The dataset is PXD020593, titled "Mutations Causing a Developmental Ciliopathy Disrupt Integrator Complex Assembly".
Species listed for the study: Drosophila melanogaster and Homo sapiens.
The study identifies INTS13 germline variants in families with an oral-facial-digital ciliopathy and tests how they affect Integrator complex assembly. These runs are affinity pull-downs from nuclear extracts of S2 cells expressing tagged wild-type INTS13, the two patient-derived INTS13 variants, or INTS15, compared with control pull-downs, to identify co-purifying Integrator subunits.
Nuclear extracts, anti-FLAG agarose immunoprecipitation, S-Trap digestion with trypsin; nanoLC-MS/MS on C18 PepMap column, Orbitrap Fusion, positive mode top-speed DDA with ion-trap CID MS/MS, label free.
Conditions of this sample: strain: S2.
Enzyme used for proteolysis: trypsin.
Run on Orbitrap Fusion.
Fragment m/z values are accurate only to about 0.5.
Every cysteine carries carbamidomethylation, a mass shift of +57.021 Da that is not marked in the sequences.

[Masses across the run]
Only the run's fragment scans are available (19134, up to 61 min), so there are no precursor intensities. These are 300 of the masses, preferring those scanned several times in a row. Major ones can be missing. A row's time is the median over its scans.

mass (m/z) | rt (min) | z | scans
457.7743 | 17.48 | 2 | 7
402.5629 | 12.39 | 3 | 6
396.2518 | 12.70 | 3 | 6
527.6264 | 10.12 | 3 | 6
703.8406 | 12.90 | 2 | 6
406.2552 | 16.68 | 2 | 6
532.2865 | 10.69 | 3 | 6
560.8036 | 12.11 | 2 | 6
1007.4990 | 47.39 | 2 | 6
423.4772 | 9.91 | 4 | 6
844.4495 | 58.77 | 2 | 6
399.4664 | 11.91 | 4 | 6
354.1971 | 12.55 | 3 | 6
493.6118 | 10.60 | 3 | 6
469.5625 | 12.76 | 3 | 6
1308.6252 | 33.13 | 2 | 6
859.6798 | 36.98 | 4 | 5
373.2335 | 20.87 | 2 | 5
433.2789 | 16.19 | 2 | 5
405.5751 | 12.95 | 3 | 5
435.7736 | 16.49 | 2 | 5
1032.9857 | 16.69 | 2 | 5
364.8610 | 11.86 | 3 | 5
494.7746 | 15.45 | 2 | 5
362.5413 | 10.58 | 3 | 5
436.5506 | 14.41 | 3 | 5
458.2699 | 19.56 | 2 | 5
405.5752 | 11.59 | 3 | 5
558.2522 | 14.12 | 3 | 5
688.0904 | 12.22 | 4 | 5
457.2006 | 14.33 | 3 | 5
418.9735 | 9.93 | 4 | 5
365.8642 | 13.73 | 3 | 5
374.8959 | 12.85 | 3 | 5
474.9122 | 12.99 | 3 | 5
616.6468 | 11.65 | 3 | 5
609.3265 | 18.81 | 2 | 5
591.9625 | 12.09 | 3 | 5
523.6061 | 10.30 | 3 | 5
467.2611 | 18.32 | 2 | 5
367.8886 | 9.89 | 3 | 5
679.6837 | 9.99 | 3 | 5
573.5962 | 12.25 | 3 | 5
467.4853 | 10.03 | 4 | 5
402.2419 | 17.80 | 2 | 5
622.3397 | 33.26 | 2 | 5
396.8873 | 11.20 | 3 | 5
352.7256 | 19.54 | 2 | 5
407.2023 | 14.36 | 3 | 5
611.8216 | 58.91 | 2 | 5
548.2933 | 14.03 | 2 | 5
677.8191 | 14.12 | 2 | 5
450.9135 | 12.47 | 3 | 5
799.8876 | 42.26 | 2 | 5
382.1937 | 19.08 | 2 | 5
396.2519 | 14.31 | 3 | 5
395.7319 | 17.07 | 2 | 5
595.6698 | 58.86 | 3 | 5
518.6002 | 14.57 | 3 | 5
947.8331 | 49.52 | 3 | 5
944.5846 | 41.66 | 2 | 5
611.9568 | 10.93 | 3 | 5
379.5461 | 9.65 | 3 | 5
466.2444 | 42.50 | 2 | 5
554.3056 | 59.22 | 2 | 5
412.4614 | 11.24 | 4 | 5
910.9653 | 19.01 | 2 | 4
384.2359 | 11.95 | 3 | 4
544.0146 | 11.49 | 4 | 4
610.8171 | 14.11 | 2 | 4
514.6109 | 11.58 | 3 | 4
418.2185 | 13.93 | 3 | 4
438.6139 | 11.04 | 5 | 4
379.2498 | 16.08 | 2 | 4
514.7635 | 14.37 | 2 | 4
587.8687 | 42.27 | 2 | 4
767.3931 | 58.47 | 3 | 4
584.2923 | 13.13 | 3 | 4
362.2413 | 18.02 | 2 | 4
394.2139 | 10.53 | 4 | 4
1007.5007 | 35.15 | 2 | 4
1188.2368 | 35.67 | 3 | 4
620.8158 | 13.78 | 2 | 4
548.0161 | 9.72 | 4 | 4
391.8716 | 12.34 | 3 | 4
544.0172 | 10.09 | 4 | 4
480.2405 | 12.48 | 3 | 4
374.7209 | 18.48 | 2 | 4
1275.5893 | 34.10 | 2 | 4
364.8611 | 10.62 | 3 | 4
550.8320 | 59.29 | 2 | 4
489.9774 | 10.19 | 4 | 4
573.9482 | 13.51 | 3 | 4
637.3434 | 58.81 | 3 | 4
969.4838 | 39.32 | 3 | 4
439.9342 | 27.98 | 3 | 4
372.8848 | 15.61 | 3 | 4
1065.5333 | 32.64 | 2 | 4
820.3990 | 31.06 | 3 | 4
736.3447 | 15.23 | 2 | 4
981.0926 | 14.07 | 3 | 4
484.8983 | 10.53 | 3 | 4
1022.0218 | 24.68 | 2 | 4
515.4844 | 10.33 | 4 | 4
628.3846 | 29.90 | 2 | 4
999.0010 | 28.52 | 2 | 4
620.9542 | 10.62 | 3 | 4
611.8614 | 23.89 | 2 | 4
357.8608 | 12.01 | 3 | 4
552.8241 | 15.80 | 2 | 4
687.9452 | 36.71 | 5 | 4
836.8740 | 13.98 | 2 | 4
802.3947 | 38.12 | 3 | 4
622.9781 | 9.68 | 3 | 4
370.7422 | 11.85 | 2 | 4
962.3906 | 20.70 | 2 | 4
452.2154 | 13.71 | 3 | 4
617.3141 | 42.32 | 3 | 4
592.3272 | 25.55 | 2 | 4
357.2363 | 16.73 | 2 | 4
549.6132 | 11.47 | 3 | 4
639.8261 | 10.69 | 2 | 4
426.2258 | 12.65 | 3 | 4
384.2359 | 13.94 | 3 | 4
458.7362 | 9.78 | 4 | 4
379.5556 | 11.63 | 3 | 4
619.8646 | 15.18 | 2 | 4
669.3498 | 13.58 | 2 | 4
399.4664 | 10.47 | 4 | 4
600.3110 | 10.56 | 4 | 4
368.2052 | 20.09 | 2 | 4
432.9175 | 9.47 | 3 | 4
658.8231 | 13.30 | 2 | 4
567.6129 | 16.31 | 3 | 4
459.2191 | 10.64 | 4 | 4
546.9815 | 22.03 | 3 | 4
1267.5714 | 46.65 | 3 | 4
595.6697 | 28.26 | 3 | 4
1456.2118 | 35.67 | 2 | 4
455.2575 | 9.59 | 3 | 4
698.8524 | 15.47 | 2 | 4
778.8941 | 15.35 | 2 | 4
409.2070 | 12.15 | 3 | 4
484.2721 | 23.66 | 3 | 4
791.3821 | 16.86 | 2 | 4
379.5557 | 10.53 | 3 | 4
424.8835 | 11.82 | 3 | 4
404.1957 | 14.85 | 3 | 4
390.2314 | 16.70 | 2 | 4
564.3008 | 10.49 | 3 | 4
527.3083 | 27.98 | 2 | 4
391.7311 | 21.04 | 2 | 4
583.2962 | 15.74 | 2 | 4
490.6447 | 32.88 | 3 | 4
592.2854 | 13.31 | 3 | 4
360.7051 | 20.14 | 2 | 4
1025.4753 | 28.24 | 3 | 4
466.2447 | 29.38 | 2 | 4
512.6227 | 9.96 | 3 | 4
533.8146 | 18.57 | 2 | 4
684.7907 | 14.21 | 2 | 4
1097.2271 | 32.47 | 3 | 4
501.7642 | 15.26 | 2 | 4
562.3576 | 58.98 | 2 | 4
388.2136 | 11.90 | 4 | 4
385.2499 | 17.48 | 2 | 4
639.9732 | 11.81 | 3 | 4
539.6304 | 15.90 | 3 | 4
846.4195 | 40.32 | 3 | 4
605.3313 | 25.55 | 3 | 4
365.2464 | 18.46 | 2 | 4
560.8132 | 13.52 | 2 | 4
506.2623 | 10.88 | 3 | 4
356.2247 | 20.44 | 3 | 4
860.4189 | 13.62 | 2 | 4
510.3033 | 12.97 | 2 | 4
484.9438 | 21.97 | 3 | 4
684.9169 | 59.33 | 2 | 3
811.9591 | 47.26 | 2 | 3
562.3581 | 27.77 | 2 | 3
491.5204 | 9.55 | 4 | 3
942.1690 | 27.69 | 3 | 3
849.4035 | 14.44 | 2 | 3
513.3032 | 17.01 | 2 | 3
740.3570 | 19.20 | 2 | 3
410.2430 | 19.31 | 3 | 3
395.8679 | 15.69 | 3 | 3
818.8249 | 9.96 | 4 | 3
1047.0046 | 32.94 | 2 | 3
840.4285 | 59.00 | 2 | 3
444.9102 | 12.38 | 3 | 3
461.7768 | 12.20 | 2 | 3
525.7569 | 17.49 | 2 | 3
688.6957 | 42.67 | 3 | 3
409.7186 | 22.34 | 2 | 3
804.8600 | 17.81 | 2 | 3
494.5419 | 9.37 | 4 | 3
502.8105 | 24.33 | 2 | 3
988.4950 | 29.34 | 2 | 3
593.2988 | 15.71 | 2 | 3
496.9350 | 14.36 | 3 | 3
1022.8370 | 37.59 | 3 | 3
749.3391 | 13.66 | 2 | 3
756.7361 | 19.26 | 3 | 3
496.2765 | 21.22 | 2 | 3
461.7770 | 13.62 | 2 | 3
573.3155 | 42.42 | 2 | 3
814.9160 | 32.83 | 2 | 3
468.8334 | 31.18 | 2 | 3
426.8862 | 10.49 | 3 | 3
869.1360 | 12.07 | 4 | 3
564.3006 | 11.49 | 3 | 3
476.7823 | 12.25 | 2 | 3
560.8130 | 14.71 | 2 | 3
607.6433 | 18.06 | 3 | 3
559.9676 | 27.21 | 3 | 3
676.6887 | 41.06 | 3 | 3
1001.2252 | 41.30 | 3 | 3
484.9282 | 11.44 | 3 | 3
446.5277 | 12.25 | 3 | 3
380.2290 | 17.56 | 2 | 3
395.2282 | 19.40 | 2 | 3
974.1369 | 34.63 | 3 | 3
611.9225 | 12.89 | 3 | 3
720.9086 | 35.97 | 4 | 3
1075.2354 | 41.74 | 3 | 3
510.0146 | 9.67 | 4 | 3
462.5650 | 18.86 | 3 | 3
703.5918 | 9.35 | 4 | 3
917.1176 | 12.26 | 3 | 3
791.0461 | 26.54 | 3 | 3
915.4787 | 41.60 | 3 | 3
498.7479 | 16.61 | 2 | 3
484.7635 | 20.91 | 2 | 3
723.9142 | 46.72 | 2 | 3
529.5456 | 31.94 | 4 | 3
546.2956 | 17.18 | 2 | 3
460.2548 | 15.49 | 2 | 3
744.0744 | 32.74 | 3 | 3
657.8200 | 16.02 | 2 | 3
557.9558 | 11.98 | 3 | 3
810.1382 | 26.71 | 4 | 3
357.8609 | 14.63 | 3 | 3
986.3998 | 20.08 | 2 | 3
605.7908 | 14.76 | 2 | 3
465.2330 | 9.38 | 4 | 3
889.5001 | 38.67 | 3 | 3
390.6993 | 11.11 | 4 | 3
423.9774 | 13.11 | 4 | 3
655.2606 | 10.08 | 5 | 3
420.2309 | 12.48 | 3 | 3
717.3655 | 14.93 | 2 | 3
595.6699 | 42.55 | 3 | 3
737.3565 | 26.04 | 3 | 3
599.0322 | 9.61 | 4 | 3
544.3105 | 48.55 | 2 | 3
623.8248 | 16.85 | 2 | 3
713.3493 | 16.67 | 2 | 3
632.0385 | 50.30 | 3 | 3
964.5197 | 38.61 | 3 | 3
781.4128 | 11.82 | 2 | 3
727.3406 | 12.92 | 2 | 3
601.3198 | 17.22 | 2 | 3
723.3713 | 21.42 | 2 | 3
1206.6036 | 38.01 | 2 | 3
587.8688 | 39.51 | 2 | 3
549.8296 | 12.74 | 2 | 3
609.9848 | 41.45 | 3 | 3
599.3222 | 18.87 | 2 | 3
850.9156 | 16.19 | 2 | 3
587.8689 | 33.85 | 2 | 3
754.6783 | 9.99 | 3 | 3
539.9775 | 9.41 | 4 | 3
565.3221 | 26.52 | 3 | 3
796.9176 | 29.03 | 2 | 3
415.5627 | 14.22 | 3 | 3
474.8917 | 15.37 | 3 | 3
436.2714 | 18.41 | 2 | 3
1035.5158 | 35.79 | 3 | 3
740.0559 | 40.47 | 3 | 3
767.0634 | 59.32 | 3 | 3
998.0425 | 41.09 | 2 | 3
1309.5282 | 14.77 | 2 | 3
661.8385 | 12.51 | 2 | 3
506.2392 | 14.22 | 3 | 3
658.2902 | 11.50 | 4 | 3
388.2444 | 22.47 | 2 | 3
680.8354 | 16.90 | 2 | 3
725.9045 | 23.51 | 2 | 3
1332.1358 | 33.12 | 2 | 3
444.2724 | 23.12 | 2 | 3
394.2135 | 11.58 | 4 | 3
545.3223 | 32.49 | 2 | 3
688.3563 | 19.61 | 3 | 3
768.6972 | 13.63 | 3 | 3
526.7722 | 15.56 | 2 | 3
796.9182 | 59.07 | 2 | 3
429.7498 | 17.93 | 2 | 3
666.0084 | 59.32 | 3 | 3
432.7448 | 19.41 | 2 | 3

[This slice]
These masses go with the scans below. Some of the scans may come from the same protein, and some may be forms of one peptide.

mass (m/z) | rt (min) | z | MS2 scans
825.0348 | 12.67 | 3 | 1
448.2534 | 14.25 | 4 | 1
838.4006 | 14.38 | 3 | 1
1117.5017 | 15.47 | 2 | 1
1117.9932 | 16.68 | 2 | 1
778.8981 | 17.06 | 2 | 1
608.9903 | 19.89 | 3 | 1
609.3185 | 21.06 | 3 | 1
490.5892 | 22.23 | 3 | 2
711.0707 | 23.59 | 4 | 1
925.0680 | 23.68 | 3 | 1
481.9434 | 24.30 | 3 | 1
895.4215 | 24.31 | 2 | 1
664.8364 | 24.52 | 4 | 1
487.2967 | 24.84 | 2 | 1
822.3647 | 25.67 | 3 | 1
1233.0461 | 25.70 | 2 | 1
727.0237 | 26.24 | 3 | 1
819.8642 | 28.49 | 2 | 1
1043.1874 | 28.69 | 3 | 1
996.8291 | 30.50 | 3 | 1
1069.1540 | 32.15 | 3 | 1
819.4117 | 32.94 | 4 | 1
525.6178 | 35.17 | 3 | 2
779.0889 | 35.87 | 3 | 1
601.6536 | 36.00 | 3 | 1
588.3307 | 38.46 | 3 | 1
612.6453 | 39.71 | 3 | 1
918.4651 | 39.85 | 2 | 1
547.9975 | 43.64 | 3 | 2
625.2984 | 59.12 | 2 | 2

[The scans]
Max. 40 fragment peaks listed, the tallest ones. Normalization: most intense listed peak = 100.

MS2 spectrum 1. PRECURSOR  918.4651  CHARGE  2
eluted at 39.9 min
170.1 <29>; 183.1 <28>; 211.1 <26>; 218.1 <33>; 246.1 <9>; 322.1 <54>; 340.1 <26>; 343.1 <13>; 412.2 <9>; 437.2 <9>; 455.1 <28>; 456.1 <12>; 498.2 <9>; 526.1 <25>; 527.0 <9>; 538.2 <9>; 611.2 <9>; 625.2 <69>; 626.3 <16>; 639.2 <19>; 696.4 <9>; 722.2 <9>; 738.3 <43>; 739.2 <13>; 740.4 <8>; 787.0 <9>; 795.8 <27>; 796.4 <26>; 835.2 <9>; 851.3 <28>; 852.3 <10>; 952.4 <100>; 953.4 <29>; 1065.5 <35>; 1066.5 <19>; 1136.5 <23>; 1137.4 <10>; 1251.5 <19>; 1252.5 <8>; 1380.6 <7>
Ions assigned:
952.4: y8
625.2: y5
322.1: y2
738.3: y6
1065.5: y9
218.1: a2
953.4: y8 M+1
851.3: y7
795.8: y14++
1136.5: y10
1251.5: y11
1066.5: y9 M+1
626.3: y5 M+1
343.1: b3
739.2: y6 M+1
456.1: b4
1137.4: y10 M+1
852.3: y7 M+1
787.0: y14-H2O++
246.1: b2
538.2: y4
437.2: y3
1252.5: y11 M+1
1380.6: y12
Putative peptide: NMPLEDAITLISTDFR
Conf.: 0.99
From: HL05936p (Neos, Q7KLX0)

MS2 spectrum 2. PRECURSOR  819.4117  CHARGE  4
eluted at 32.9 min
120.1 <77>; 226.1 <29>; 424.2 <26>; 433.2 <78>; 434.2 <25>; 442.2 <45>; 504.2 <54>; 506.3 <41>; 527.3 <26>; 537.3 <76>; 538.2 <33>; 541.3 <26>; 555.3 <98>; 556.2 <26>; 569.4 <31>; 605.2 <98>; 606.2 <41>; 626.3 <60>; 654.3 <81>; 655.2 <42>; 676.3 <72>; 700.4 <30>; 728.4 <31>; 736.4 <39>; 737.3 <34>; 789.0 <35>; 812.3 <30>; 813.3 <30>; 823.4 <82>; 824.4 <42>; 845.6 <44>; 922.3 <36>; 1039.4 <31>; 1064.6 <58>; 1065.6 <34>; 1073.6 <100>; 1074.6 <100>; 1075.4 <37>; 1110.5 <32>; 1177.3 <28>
Ions assigned:
605.2: y6
823.4: y8
433.2: y4
120.1: F immonium
676.3: y7
1064.6: b20++
504.2: y5
442.2: b8++
845.6: y16++
824.4: y8 M+1
606.2: y6 M+1
736.4: b7
922.3: y9
789.0: y15++
1110.5: b11
1039.4: b10
812.3: b23-H2O+++ or b23-NH3+++
226.1: b2-H2O
1177.3: b22++
434.2: y4 M+1
Putative peptide: ENHGANIFGVAFNTLLGKDEPQVFATAGSNR
Conf.: 0.90
From: Polycomb protein esc (esc, Q24338)

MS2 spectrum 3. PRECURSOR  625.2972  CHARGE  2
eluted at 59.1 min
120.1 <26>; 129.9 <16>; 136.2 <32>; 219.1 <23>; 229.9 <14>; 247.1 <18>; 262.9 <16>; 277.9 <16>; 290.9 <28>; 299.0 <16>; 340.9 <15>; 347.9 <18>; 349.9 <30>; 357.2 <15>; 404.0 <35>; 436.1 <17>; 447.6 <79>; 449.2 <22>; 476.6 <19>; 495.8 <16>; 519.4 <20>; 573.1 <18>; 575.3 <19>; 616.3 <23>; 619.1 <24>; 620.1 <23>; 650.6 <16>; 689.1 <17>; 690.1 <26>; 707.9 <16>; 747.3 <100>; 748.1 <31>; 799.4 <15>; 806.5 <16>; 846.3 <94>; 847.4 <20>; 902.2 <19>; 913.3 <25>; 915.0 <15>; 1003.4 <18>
Ions assigned: none made
Putative peptide: no confident match

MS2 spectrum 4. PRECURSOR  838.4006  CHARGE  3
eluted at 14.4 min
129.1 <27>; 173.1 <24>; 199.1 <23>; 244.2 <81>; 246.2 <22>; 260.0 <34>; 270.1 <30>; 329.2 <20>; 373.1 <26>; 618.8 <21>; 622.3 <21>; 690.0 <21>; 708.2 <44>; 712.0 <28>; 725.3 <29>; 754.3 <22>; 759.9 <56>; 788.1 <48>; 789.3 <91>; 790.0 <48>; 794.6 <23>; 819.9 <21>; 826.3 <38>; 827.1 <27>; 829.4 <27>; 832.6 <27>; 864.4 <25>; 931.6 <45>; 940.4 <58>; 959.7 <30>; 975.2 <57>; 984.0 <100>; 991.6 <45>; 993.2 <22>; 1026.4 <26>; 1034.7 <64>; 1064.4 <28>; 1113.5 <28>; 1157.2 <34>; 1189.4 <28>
Ions assigned:
984.0: y20++
244.2: y2
1034.7: y21++
940.4: y19++
826.3: y17++
260.0: a3
1157.2: y24++
270.1: b3-H2O
1113.5: y23++
1064.4: y11
129.1: y1-H2O
832.6: precursor-H2O+++
864.4: y9
173.1: a2 or b4++
618.8: y13++
690.0: b14++
Putative peptide: ISSGTTSNNNATETAAEHNAGAGLPK
Conf.: 0.90
From: Nuclear receptor coactivator 6, isoform F (Ncoa6, A8DYV5)

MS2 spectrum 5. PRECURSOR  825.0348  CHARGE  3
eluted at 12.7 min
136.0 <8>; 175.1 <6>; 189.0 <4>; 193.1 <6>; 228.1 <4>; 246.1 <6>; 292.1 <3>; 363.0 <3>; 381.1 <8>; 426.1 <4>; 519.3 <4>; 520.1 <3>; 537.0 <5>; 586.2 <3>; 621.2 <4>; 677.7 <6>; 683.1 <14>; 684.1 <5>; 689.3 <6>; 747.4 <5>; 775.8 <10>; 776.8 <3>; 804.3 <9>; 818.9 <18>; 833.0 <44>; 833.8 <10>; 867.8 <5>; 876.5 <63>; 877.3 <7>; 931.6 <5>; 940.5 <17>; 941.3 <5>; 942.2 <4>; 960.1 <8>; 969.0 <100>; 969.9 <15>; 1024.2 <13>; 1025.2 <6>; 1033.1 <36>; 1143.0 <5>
Ions assigned:
969.0: y21++
876.5: y19++
833.0: y18++
1033.1: y22++
818.9: precursor-H2O+++
940.5: y20++ or y9-NH3
683.1: y13++ or y22-H2O+++
1024.2: y22-H2O++ or y22-NH3++
775.8: y16++
804.3: y17++
136.0: Y immonium
381.1: a4
246.1: b3
175.1: y1
747.4: y15++
1143.0: y24++
228.1: b3-H2O
189.0: b2
586.2: y5
Putative peptide: STGYQGQSGGGGAGGMYGASRPAQDR
Conf.: 0.99
From: RE24907p (Saf-B, Q8IGV1)

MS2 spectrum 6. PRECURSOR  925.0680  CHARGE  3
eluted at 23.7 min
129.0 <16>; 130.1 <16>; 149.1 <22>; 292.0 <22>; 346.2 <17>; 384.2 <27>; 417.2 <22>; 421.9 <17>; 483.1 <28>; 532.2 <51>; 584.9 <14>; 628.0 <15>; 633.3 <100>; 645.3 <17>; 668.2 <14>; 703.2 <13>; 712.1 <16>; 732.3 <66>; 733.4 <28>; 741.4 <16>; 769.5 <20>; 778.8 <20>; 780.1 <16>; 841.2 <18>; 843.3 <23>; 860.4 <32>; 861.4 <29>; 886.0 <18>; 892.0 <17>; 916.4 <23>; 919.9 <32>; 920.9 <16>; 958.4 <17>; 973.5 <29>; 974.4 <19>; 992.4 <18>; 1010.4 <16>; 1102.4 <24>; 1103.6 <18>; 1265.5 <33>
Ions assigned:
732.3: y7
532.2: y5
860.4: y8
973.5: y9
733.4: y7 M+1
1102.4: y10
843.3: y8-NH3
417.2: y4
292.0: b2
974.4: y9 M+1
1103.6: y10 M+1
886.0: y16++
645.3: y6
346.2: y3
892.0: b14-H2O++
958.4: y17-H2O++
129.0: y1-H2O
Putative peptide: MCCTWTYHDESTVELQSIDAQAK
Conf.: 0.99
From: Protein claret segregational (ncd, P20480)

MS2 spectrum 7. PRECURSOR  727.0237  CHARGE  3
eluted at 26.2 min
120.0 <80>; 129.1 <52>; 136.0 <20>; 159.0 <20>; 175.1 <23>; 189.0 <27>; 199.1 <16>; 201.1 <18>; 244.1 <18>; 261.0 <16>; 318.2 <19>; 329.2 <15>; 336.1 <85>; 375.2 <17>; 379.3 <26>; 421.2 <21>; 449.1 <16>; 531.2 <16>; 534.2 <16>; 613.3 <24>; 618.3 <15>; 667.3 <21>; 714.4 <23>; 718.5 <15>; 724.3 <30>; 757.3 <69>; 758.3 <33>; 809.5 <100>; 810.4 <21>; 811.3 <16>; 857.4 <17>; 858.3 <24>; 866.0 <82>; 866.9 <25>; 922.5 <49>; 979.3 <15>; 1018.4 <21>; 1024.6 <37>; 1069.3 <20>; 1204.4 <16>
Ions assigned:
809.5: y14++
336.1: b3
866.0: y15++
120.0: F immonium
757.3: y6
922.5: y16++
1024.6: y18++
758.3: y6 M+1
724.3: y12++
189.0: b2
379.3: y6++
858.3: y7
175.1: y1
714.4: b7-H2O
1018.4: y8
421.2: a4
667.3: y11++
857.4: y15-NH3++ or y15-H2O++
531.2: y4
1204.4: y10
449.1: b4
Putative peptide: MGFLLGLDKGECTPENIER
Conf.: 0.99
From: Transcription factor Dp (Dp, Q24318)

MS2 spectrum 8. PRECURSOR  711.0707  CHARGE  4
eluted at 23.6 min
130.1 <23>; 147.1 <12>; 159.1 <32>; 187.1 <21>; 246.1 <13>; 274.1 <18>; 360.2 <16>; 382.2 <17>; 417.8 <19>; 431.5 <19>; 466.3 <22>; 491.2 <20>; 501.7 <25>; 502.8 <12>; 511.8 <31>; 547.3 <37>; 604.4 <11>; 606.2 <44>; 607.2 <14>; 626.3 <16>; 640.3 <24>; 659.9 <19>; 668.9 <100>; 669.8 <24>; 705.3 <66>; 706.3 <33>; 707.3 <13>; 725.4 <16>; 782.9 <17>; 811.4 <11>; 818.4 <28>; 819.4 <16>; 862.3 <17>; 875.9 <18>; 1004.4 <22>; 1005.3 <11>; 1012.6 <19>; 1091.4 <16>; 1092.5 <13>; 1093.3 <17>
Ions assigned:
668.9: b13++
705.3: y6
606.2: y5
547.3: b11++
159.1: W immonium
511.8: b10++
818.4: y7
640.3: b12++
130.1: y1-NH3
1004.4: y9 or b10-H2O
491.2: y4
1012.6: b20++
659.9: b13-H2O++
875.9: b17++
382.2: b8++
862.3: b9
782.9: b15++
1093.3: b11
819.4: y7 M+1
1091.4: y10
725.4: b14++
360.2: y3
607.2: y5 M+1
246.1: y2
1092.5: y10 M+1
147.1: y1
811.4: b16++
Putative peptide: HASHTGDGVCAWGIDGESGEIVDMNVK
Conf.: 0.99
From: T-complex protein 1 subunit gamma (CCT3, P48605)

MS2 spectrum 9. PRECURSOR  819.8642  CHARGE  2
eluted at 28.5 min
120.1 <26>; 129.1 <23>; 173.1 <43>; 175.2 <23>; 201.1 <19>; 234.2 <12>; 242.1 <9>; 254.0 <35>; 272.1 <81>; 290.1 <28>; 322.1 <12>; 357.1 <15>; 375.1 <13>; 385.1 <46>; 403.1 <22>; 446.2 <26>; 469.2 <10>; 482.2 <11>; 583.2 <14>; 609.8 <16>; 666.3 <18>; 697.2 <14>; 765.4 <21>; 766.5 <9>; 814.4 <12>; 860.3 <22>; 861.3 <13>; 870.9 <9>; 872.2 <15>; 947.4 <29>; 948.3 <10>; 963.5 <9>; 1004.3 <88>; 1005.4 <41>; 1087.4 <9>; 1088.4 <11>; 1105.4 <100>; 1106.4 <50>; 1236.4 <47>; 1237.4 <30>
Ions assigned:
1105.4: y9
1004.3: y8
272.1: b3-H2O
1106.4: y9 M+1
1236.4: y10
385.1: b4-H2O
1005.4: y8 M+1
1237.4: y10 M+1
947.4: y7
290.1: b3
120.1: F immonium
175.2: y1
403.1: b4
860.3: y6
666.3: y11-H2O++
609.8: y10-H2O++
697.2: y5
583.2: y4
861.3: y6 M+1
375.1: a4
322.1: y2
1088.4: y9-NH3
469.2: y3
948.3: y7 M+1
1087.4: y9-H2O
Putative peptide: DSSIMTGSYNNFFR
Conf.: 0.99
From: Protein phosphatase PP2A 55 kDa regulatory subunit (tws, P36872)

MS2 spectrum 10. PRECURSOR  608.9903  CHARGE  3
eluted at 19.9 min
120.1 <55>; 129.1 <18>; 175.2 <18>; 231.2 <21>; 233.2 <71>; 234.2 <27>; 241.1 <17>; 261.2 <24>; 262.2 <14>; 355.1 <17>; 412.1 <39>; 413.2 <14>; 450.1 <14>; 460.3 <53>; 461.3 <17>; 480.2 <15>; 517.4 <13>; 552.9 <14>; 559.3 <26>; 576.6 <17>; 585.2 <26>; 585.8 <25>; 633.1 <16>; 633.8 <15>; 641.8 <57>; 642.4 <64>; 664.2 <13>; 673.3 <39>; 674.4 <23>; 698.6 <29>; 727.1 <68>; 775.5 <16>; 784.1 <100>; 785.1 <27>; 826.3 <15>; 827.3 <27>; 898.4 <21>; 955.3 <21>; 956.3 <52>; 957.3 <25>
Ions assigned:
784.1: y14++
727.1: y13++
641.8: y11++
460.3: y4
412.1: b4-H2O
673.3: y6
698.6: y12++
585.2: y10++
559.3: y5
898.4: y8
175.2: y1
355.1: b3-H2O
241.1: b2-H2O
461.3: y4 M+1
826.3: b15++
633.8: b11++
450.1: y8++
Putative peptide: EENGLIRDPQNVTALR
Conf.: 0.99
From: Protein phosphatase PP2A 55 kDa regulatory subunit (tws, P36872)

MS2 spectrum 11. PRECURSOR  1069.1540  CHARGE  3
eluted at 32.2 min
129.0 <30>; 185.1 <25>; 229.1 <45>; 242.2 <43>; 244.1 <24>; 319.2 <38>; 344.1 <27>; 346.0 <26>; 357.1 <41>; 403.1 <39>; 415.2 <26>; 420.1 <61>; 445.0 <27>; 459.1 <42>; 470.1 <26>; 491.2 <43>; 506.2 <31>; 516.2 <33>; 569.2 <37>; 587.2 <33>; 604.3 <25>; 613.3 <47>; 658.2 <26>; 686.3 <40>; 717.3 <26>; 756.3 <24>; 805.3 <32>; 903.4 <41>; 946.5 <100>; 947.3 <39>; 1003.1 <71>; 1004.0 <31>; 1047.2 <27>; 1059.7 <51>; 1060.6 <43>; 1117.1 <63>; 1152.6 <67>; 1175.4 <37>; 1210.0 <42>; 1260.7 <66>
Ions assigned:
946.5: y17++
1003.1: y18++
1152.6: y21++
1260.7: y23++
1117.1: y20++
420.1: y4
1059.7: y19++
242.2: b3
491.2: y5
1210.0: y22++
903.4: y9
357.1: b4
686.3: b7
319.2: y3
569.2: b6-H2O
587.2: b6
129.0: b2
344.1: b7++
717.3: y7
658.2: a7 or b13++
604.3: y6
244.1: y2-H2O
Putative peptide: GALDDDVTDADIISCVEFNHDGELLATGDK
Conf.: 0.99
From: Protein phosphatase PP2A 55 kDa regulatory subunit (tws, P36872)

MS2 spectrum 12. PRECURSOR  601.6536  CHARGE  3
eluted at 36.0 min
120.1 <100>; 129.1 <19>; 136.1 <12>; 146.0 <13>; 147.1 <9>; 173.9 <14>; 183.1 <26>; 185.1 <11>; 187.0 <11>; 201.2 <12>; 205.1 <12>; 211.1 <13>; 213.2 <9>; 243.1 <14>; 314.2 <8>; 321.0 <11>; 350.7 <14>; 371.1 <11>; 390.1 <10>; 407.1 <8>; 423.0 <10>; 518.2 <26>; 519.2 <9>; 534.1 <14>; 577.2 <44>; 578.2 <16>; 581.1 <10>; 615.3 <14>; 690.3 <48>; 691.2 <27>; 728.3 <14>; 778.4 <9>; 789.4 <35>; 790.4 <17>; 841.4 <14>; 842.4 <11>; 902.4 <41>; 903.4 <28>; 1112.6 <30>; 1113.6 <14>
Ions assigned:
120.1: F immonium
690.3: y6
577.2: y5
902.4: y8
789.4: y7
1112.6: y10
903.4: y8 M+1
129.1: y1-H2O
790.4: y7 M+1
578.2: y5 M+1
173.9: b1
146.0: a1
321.0: b2
778.4: b14++
147.1: y1
407.1: a4
Putative peptide: [Acetyl]-MFGGQQPILVLSQNTK
Conf.: 0.99
From: T-complex protein 1 subunit gamma (CCT3, P48605)

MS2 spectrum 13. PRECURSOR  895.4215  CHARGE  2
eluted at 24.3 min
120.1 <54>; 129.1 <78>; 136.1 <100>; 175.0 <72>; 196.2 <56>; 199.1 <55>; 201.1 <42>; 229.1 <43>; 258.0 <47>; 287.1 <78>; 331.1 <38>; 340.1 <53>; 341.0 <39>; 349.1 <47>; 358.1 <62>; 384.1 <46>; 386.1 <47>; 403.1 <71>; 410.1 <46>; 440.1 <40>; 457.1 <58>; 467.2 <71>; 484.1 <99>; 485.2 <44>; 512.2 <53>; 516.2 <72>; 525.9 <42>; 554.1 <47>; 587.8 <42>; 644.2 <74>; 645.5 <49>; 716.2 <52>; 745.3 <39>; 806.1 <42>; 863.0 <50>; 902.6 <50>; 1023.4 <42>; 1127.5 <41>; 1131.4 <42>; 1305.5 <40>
Ions assigned:
287.1: b3
516.2: y4
175.0: y1
467.2: b5-H2O
403.1: y3
358.1: a4
902.6: y8
386.1: b4
1131.4: y10
1305.5: y12
Putative peptide: GNDVVSSNDSALDLPMR
Conf.: 0.99
From: RE59232p (CG7477, Q9VEG8)

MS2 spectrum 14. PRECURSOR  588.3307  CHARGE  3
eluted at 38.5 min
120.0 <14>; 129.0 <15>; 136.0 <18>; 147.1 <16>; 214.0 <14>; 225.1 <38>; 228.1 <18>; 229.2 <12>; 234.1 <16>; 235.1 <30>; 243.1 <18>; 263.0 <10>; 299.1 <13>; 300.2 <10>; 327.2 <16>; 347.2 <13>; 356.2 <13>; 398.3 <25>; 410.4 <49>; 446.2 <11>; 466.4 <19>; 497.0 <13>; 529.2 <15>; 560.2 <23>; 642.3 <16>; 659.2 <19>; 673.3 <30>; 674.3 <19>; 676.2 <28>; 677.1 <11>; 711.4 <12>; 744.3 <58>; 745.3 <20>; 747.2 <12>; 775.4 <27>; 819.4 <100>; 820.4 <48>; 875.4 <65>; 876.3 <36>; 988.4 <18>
Ions assigned:
875.4: y8
744.3: y7
225.1: b4++
876.3: y8 M+1
673.3: y6
235.1: a2
676.2: b6
775.4: b7
560.2: y5
745.3: y7 M+1
659.2: b6-NH3 or b12++
988.4: y9
136.0: Y immonium
147.1: y1
234.1: y2
129.0: y1-H2O
347.2: y3
446.2: y4
677.1: b6 M+1
263.0: b2
Putative peptide: VYDALNVLMAINVISK
Conf.: 0.99
From: Transcription factor Dp (Dp, Q24318)

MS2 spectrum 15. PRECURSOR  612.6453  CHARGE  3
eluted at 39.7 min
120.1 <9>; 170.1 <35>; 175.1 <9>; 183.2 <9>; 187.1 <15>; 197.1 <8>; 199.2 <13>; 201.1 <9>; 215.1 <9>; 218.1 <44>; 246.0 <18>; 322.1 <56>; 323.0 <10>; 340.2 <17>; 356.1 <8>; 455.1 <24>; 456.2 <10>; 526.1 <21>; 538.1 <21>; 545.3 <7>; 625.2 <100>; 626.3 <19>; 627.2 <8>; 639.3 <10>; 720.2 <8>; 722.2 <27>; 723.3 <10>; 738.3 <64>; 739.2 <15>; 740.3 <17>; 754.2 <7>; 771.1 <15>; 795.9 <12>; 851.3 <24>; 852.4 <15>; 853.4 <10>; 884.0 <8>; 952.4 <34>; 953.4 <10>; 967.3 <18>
The same neutral mass as scan 1, in a different charge state and at about the same time. Shared peaks include that scan's b2, y2, y4, y5, y6, y7, y8 and y14++.
Ions assigned:
625.2: y5
738.3: y6
322.1: y2
218.1: a2
952.4: y8
851.3: y7
538.1: y4
246.0: b2
739.2: y6 M+1
852.4: y7 M+1
795.9: y14++
953.4: y8 M+1
175.1: y1
120.1: F immonium
720.2: y6-H2O
754.2: b7-NH3
Putative peptide: NMPLEDAITLISTDFR
Conf.: 0.99
From: HL05936p (Neos, Q7KLX0)

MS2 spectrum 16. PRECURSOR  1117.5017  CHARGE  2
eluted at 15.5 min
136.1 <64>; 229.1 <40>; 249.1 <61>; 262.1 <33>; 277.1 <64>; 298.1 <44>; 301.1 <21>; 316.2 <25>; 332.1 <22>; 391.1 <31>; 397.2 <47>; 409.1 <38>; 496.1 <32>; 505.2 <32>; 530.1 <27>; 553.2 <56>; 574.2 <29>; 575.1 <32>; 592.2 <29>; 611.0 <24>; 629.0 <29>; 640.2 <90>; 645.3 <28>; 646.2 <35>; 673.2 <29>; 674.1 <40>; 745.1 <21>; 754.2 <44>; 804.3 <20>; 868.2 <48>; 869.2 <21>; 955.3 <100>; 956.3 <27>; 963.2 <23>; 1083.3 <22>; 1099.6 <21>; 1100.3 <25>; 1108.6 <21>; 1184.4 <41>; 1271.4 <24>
Ions assigned:
955.3: y9
640.2: y6
277.1: b2
249.1: a2
553.2: y5
868.2: y8
754.2: y7
1184.4: y11
674.1: b6-NH3
409.1: y3
262.1: y2
505.2: b4
496.1: y4
575.1: b5-NH3
391.1: b3
574.2: b5-H2O
592.2: b5
673.2: b6-H2O
956.3: y9 M+1
1271.4: y12
963.2: b9
1083.3: y10
869.2: y8 M+1
745.1: b7-NH3
1108.6: precursor-H2O++
Putative peptide: YLNNSVANSSTQSNNSGSFDK
Conf.: 0.99
From: Protein claret segregational (ncd, P20480)

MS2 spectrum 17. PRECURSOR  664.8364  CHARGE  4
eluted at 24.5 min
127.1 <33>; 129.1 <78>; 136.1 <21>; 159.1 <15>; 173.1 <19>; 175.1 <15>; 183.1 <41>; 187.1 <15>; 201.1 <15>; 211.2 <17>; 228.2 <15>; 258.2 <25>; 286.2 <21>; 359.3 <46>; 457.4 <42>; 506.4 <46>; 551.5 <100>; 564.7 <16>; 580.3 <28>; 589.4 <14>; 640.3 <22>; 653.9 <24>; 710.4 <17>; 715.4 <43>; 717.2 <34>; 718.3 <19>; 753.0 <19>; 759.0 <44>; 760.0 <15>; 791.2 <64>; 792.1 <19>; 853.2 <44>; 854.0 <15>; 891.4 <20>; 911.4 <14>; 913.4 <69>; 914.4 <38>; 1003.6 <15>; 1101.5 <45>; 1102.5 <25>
Ions assigned:
913.4: y7
791.2: b13++ or y19+++
506.4: y12+++
359.3: y5++
853.2: y20+++
759.0: y12++
715.4: y17+++
457.4: y7++
914.4: y7 M+1
717.2: y5
580.3: y4
258.2: a2
653.9: y10++
136.1: Y immonium
286.2: b2
753.0: y18+++
718.3: y5 M+1
710.4: y11++
159.1: W immonium
201.1: b3++
1003.6: y16++
175.1: y1
911.4: b7
589.4: y9++
Putative peptide: VWDLHMETKPIETYPVHEYLR
Conf.: 0.99
From: Protein phosphatase PP2A 55 kDa regulatory subunit (tws, P36872)

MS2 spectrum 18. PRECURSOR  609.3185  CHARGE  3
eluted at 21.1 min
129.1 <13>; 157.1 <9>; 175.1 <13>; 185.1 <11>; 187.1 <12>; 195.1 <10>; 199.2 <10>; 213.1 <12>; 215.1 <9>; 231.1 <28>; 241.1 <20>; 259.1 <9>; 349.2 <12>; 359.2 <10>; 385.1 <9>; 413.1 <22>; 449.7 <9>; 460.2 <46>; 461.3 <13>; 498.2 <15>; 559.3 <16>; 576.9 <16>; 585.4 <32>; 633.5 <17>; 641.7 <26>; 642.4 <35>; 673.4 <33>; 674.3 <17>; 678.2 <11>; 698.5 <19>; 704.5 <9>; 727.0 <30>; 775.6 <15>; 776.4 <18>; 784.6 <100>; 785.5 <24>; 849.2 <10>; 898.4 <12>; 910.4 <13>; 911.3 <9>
Compared with scan 10, the neutral mass is about 0.98 Da heavier. Shared peaks include that scan's y6, y8, y8++, y10++, y11++, y12++, y13++ and y14++.
Ions assigned:
784.6: y14++
460.2: y4
673.4: y6
585.4: y10++
727.0: y13++
231.1: a2 or y4++
641.7: y11++
413.1: b4-H2O
241.1: b2-H2O
698.5: y12++
674.3: y6 M+1
559.3: y5
910.4: b8-H2O
461.3: y4 M+1
175.1: y1
898.4: y8
849.2: y15++
359.2: y3
449.7: y8++
911.3: b8-H2O M+1
157.1: y1-H2O
259.1: b2
Putative peptide: EEN[Deamidated]GLIRDPQNVTALR
Conf.: 0.90
From: Protein phosphatase PP2A 55 kDa regulatory subunit (tws, P36872)

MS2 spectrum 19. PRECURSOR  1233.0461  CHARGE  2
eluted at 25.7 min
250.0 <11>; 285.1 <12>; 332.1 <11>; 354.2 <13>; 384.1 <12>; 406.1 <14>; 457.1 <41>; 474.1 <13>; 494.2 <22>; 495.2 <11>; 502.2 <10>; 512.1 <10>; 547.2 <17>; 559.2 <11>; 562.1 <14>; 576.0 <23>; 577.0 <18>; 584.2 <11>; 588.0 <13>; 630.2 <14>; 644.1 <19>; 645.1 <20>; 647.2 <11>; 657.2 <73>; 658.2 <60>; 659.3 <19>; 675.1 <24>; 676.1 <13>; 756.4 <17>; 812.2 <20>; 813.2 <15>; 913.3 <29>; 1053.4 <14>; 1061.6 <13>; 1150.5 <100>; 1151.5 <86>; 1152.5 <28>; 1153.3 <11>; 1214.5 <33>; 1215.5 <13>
Ions assigned:
457.1: b4-NH3
1214.5: y10
645.1: b6-NH3
644.1: b6-H2O
474.1: b4
588.0: b5-NH3
1215.5: y10 M+1
Putative peptide: QTEDMGELESMPQQLEETQNK
Conf.: 0.60
From: Protein claret segregational (ncd, P20480), if the peptide is right

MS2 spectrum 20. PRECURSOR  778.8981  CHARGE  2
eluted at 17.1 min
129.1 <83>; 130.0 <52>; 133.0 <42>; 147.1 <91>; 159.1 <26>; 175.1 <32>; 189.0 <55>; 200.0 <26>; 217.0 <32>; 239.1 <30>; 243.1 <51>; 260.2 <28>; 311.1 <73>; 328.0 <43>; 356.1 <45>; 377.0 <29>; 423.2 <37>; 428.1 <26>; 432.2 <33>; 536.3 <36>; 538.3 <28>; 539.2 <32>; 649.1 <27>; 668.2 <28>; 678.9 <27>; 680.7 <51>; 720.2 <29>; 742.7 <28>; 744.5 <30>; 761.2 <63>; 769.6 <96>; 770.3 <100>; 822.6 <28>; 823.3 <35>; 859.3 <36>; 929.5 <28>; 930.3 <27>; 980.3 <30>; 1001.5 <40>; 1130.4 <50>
Ions assigned:
770.3: precursor-H2O++
147.1: y1
129.1: y1-H2O
311.1: b3-NH3
1130.4: y12
328.0: b3
1001.5: y11
859.3: y9
432.2: y4
539.2: b5-NH3
744.5: y8
538.3: b5-H2O
200.0: b2
Putative peptide: QAQVEAADAAAVGVEK
Conf.: 0.98
From: Nuclear receptor coactivator 6, isoform F (Ncoa6, A8DYV5)

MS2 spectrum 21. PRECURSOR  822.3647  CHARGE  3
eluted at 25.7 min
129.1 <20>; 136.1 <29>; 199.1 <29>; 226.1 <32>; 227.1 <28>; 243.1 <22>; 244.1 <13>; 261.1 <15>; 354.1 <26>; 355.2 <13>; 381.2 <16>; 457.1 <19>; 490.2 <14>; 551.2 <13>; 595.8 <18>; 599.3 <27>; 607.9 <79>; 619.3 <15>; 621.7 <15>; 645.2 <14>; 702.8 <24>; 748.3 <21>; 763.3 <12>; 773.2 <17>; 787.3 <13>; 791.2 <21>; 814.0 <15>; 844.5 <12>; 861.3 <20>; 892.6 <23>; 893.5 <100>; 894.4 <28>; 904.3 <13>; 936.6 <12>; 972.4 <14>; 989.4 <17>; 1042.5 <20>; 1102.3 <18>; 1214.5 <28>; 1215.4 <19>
Ions assigned:
893.5: y15-H2O++
607.9: y10++
1214.5: y10
243.1: y2-H2O
791.2: b7
748.3: y6
129.1: y1-H2O
861.3: y7
1215.4: y10 M+1
457.1: b4-NH3
989.4: y8
773.2: b7-H2O
619.3: y5
261.1: y2
972.4: y8-NH3
645.2: b6-NH3
490.2: y4
904.3: b8
Putative peptide: QTEDMGELESMPQQLEETQNK
Conf.: 0.90
From: Protein claret segregational (ncd, P20480)

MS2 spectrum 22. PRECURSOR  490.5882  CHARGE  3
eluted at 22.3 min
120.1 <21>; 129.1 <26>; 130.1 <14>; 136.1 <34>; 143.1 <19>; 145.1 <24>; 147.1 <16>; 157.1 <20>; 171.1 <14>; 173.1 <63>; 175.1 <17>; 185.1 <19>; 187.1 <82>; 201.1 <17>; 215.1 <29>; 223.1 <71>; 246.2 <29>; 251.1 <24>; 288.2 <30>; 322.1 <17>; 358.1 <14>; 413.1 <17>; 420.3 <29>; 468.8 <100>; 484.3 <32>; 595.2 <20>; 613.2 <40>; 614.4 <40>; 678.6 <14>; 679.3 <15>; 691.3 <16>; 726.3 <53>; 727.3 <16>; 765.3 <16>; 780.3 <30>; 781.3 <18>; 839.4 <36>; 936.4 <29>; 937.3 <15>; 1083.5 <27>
Ions assigned:
173.1: b2
726.3: y6
613.2: y5
839.4: y7
484.3: y4
246.2: a3
420.3: y7++ or b8-H2O++
1083.5: y9
129.1: y1-H2O
145.1: a2
595.2: y5-H2O
413.1: y3
147.1: y1
691.3: y12-NH3++ or y12-H2O++
727.3: y6 M+1
Putative peptide: ATTLDEILEAHEK
Conf.: 0.99
From: Gamma-tubulin complex component 3 (Grip91, Q9XYP8)

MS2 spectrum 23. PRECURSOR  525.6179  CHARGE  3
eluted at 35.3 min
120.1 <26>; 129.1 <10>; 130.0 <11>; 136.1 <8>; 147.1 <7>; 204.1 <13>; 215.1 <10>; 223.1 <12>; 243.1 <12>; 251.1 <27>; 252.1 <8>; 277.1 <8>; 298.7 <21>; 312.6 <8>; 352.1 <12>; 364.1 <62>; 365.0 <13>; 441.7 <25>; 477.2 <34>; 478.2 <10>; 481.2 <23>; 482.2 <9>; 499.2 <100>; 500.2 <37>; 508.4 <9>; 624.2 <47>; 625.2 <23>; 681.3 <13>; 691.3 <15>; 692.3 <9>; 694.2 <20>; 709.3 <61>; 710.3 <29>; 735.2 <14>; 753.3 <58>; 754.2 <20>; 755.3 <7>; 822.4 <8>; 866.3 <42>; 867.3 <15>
Ions assigned:
499.2: b4
364.1: y3
709.3: b6
753.3: y6
624.2: y5
866.3: y7
500.2: b4 M+1
477.2: y4
710.3: b6 M+1
251.1: b2
120.1: F immonium
625.2: y5 M+1
481.2: b4-H2O or y8-H2O++
298.7: b5++
754.2: y6 M+1
867.3: y7 M+1
691.3: b6-H2O
365.0: y3 M+1
204.1: y2
223.1: a2
352.1: b3
130.0: y1-NH3
478.2: y4 M+1
312.6: y5++
822.4: b7
147.1: y1
Putative peptide: HLTFPLLEFLCGK
Conf.: 0.99
From: Eukaryotic translation initiation factor 3 subunit E (eIF3e, O77410)

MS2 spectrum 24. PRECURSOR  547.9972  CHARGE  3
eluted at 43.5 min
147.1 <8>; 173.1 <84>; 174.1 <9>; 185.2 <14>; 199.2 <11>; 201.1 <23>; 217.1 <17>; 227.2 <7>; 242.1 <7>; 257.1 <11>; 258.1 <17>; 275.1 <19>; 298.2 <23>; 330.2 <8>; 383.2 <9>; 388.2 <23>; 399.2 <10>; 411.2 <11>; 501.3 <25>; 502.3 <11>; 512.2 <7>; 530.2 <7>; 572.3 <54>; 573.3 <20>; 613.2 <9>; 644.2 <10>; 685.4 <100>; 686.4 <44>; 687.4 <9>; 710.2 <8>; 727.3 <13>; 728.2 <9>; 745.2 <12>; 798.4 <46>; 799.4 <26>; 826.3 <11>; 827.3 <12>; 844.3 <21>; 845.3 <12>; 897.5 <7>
Ions assigned:
685.4: y6
173.1: a2
572.3: y5
798.4: y7
686.4: y6 M+1
799.4: y7 M+1
501.3: y4
388.2: y3
201.1: b2
844.3: b8
573.3: y5 M+1
275.1: y2
258.1: y2-NH3
727.3: b7-H2O
827.3: b8-NH3
845.3: b8 M+1
745.2: b7
826.3: b8-H2O
257.1: y2-H2O
613.2: y11++ or b6-H2O
147.1: y1
242.1: y4-H2O++
897.5: y8
512.2: b5-H2O
530.2: b5
Putative peptide: SLSELTNVILALLQK
Conf.: 0.99
From: Protein claret segregational (ncd, P20480)

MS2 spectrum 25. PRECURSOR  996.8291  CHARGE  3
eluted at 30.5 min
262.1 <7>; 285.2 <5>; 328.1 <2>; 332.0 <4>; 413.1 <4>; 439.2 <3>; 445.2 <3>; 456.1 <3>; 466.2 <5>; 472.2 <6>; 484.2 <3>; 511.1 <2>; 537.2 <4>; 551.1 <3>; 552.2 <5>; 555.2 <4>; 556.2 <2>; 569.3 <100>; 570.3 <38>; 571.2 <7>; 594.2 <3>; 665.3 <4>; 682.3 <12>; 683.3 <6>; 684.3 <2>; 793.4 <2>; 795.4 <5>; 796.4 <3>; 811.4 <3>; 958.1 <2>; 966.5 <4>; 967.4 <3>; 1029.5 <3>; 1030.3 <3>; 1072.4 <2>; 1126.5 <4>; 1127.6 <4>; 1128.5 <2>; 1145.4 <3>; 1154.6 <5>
Ions assigned:
569.3: y5
570.3: y5 M+1
682.3: y6
262.1: y2
472.2: y4
285.2: y5++
552.2: y5-NH3
466.2: b7-H2O
795.4: y7
413.1: b6
1126.5: y10
555.2: b8
966.5: y9
537.2: b8-H2O
811.4: b12
594.2: b9-H2O
484.2: b7
967.4: y9 M+1
328.1: a5
1072.4: b14
793.4: b12-H2O
Putative peptide: AGLGGGAAGAGAFNVNANQTYCGNLLPPLSR
Conf.: 0.90
From: Protein claret segregational (ncd, P20480)

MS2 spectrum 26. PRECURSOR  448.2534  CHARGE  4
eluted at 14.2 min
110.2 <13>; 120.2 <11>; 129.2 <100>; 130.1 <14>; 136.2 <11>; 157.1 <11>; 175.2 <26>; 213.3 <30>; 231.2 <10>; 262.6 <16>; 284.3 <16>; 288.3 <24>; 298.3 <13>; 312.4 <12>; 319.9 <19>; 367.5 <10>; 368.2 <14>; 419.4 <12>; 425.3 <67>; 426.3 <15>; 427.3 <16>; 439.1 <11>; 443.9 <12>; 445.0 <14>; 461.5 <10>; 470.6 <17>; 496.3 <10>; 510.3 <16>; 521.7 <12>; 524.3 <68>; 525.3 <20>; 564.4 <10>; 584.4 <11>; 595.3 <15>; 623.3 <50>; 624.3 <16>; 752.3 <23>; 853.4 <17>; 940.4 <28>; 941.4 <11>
Ions assigned:
524.3: y4
425.3: y3
623.3: y5
213.3: y3++
940.4: y8
175.2: y1
288.3: y2
752.3: y6
525.3: y4 M+1
853.4: y7
470.6: y8++
624.3: y5 M+1
427.3: y7++
284.3: b8+++
426.3: y3 M+1
595.3: b5
445.0: y12+++
110.2: H immonium
298.3: b5++
443.9: precursor-H2O++++
157.1: y1-H2O
941.4: y8 M+1
584.4: b11++
564.4: y15+++
Putative peptide: VKTEHAALSTEVVHLR
Conf.: 0.99
From: Protein claret segregational (ncd, P20480)

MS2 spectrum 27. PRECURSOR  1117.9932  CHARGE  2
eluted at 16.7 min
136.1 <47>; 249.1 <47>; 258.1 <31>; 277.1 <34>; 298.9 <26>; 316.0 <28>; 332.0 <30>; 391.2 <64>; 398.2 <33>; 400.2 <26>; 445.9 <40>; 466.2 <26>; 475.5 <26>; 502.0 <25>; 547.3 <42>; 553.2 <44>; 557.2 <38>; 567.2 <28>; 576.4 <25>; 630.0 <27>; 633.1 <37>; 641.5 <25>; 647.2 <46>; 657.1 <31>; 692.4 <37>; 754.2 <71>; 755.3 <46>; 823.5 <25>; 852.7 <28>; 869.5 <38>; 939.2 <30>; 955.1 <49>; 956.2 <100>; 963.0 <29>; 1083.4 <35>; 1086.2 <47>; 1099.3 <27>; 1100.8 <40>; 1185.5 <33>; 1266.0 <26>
Ions assigned:
956.2: y9
754.2: y7
391.2: b3
249.1: a2
553.2: y5
869.5: y8
277.1: b2
1185.5: y11
Putative peptide: YLNNSVANSSTQSN[Deamidated]NSGSFDK
Conf.: 0.45
Also possible: YLNNSVANSSTQSNN[Deamidated]SGSFDK - 0.25
Positional isomers that this scan does not fully resolve.
From: Protein claret segregational (ncd, P20480), if the peptide is right

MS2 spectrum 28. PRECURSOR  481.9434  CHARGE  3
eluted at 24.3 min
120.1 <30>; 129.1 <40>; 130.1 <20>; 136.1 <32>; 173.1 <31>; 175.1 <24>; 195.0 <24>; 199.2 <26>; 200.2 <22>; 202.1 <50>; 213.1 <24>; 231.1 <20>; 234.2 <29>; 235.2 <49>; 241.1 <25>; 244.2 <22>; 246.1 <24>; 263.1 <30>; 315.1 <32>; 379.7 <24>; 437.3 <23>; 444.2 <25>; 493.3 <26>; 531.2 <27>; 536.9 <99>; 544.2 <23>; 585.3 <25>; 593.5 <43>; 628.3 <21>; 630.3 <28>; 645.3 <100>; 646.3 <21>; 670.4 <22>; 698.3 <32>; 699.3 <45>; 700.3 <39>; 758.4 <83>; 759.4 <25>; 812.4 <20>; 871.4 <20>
Ions assigned:
645.3: y5
536.9: y9++
758.4: y6
593.5: y10++
129.1: y1-H2O
493.3: y8++
759.4: y6 M+1
241.1: b2-H2O
379.7: y6++
544.2: y4
628.3: y5-NH3
646.3: y5 M+1
871.4: y7
231.1: a2
Putative peptide: EELSNILTQLRK
Conf.: 0.99
From: Large ribosomal subunit protein eL36 (RpL36, P49630)

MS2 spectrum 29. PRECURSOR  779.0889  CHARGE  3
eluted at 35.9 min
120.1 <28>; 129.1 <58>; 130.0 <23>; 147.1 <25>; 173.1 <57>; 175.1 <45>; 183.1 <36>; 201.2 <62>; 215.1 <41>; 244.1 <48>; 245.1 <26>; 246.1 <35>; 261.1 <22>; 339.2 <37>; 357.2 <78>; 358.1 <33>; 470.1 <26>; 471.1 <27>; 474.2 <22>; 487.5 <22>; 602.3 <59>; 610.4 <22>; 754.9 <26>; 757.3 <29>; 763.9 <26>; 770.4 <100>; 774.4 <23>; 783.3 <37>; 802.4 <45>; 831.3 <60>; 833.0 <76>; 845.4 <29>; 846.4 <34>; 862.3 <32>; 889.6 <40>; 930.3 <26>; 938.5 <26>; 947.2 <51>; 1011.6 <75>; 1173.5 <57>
Ions assigned:
770.4: b7
833.0: y15++
1011.6: y18++
201.2: b2
602.3: y5
129.1: y1-H2O
173.1: a2
947.2: y17++
802.4: y7
889.6: y16++
783.3: y14++
183.1: b2-H2O
246.1: y2
754.9: y13++
147.1: y1
774.4: y14-H2O++
474.2: y4
Putative peptide: EALEDIVGHLQSQLSIQLDVK
Conf.: 0.99
From: T-complex protein 1 subunit gamma (CCT3, P48605)

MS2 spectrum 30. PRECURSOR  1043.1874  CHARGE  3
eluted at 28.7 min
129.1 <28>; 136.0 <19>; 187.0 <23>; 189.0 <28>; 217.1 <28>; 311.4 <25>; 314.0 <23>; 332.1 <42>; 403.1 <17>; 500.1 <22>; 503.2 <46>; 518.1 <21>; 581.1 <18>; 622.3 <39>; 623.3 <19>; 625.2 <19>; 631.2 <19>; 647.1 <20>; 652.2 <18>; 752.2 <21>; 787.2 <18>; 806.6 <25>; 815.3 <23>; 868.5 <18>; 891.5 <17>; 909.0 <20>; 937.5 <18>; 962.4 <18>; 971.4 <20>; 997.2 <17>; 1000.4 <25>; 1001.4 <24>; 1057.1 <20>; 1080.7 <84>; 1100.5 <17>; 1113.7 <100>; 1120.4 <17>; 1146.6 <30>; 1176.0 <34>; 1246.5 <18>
Ions assigned: none made
Putative peptide: not identified

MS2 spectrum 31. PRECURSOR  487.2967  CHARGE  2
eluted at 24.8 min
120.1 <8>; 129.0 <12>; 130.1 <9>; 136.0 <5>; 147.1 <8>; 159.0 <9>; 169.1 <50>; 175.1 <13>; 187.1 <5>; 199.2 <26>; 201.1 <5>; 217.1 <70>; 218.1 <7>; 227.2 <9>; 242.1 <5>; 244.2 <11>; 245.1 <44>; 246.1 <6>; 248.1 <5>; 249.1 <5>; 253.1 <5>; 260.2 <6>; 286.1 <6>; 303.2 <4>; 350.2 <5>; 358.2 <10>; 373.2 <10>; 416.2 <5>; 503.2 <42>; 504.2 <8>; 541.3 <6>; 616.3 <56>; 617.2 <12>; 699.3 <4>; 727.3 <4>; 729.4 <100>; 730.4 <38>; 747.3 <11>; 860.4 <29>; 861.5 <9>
Ions assigned:
729.4: y6
217.1: a2
616.3: y5
245.1: b2
503.2: y4
730.4: y6 M+1
860.4: y7
175.1: y1
617.2: y5 M+1
358.2: b3
227.2: b2-H2O
861.5: y7 M+1
504.2: y4 M+1
286.1: y2-NH3
541.3: b5-NH3
416.2: y3
303.2: y2
Putative peptide: IMLLSLQR
Conf.: 0.99
From: Patronin (Patronin, A1ZAU8)

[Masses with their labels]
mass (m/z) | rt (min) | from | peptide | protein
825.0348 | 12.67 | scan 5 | STGYQGQSGGGGAGGMYGASRPAQDR | Saf-B
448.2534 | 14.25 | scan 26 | VKTEHAALSTEVVHLR | ncd
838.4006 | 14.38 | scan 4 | ISSGTTSNNNATETAAEHNAGAGLPK | Ncoa6
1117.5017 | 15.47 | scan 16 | YLNNSVANSSTQSNNSGSFDK | ncd
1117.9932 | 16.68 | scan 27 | YLNNSVANSSTQSN[Deamidated]NSGSFDK (only a guess) | ncd, if the peptide is right
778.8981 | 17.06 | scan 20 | QAQVEAADAAAVGVEK | Ncoa6
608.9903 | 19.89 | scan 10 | EENGLIRDPQNVTALR | tws
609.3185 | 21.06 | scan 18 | EEN[Deamidated]GLIRDPQNVTALR | tws
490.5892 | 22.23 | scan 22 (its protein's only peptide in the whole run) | ATTLDEILEAHEK | Grip91 (rests on one peptide)
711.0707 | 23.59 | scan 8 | HASHTGDGVCAWGIDGESGEIVDMNVK | CCT3
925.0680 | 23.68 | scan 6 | MCCTWTYHDESTVELQSIDAQAK | ncd
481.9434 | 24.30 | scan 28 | EELSNILTQLRK | RpL36
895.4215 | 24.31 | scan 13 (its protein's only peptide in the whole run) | GNDVVSSNDSALDLPMR | RE59232p (Q9VEG8) (rests on one peptide)
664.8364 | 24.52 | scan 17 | VWDLHMETKPIETYPVHEYLR | tws
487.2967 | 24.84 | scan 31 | IMLLSLQR | Patronin
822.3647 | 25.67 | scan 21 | QTEDMGELESMPQQLEETQNK | ncd
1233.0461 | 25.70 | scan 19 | QTEDMGELESMPQQLEETQNK (uncertain) | ncd, if the peptide is right
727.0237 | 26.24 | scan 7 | MGFLLGLDKGECTPENIER | Dp
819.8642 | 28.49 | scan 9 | DSSIMTGSYNNFFR | tws
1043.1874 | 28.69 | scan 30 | unlabelled | -
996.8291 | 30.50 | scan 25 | AGLGGGAAGAGAFNVNANQTYCGNLLPPLSR | ncd
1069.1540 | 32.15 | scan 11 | GALDDDVTDADIISCVEFNHDGELLATGDK | tws
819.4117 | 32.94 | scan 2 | ENHGANIFGVAFNTLLGKDEPQVFATAGSNR | esc
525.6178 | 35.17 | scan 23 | HLTFPLLEFLCGK | eIF3e
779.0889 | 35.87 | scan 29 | EALEDIVGHLQSQLSIQLDVK | CCT3
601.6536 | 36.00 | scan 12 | [Acetyl]-MFGGQQPILVLSQNTK | CCT3
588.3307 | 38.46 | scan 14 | VYDALNVLMAINVISK | Dp
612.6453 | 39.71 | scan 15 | NMPLEDAITLISTDFR | Neos
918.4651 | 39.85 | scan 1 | NMPLEDAITLISTDFR | Neos
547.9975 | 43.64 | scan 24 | SLSELTNVILALLQK | ncd
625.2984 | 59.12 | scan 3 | unlabelled | -

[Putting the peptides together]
- Scans 4 and 20: 2 peptides of Nuclear receptor coactivator 6, isoform F (Ncoa6, A8DYV5). These scans cover residues 1998-2023 and 2048-2063 of its 2467 residues.
- Scans 6, 16, 21, 24, 25 and 26: 6 peptides of Protein claret segregational (ncd, P20480). These scans cover residues 29-59, 216-236, 289-304, 366-388, 602-616 and 680-700 of its 700 residues. Scans 19 and 27 may belong here too.
- Scans 7 and 14: 2 peptides of Transcription factor Dp (Dp, Q24318). These scans cover residues 219-234 and 352-370 of its 445 residues.
- Scans 8, 12 and 29: 3 peptides of T-complex protein 1 subunit gamma (CCT3, P48605). These scans cover residues 1-16, 129-149 and 466-492 of its 544 residues.
- Scans 9, 10, 11, 17 and 18: 4 peptides of Protein phosphatase PP2A 55 kDa regulatory subunit (tws, P36872). These scans cover residues 72-101, 191-206, 363-383 and 407-420 of its 499 residues.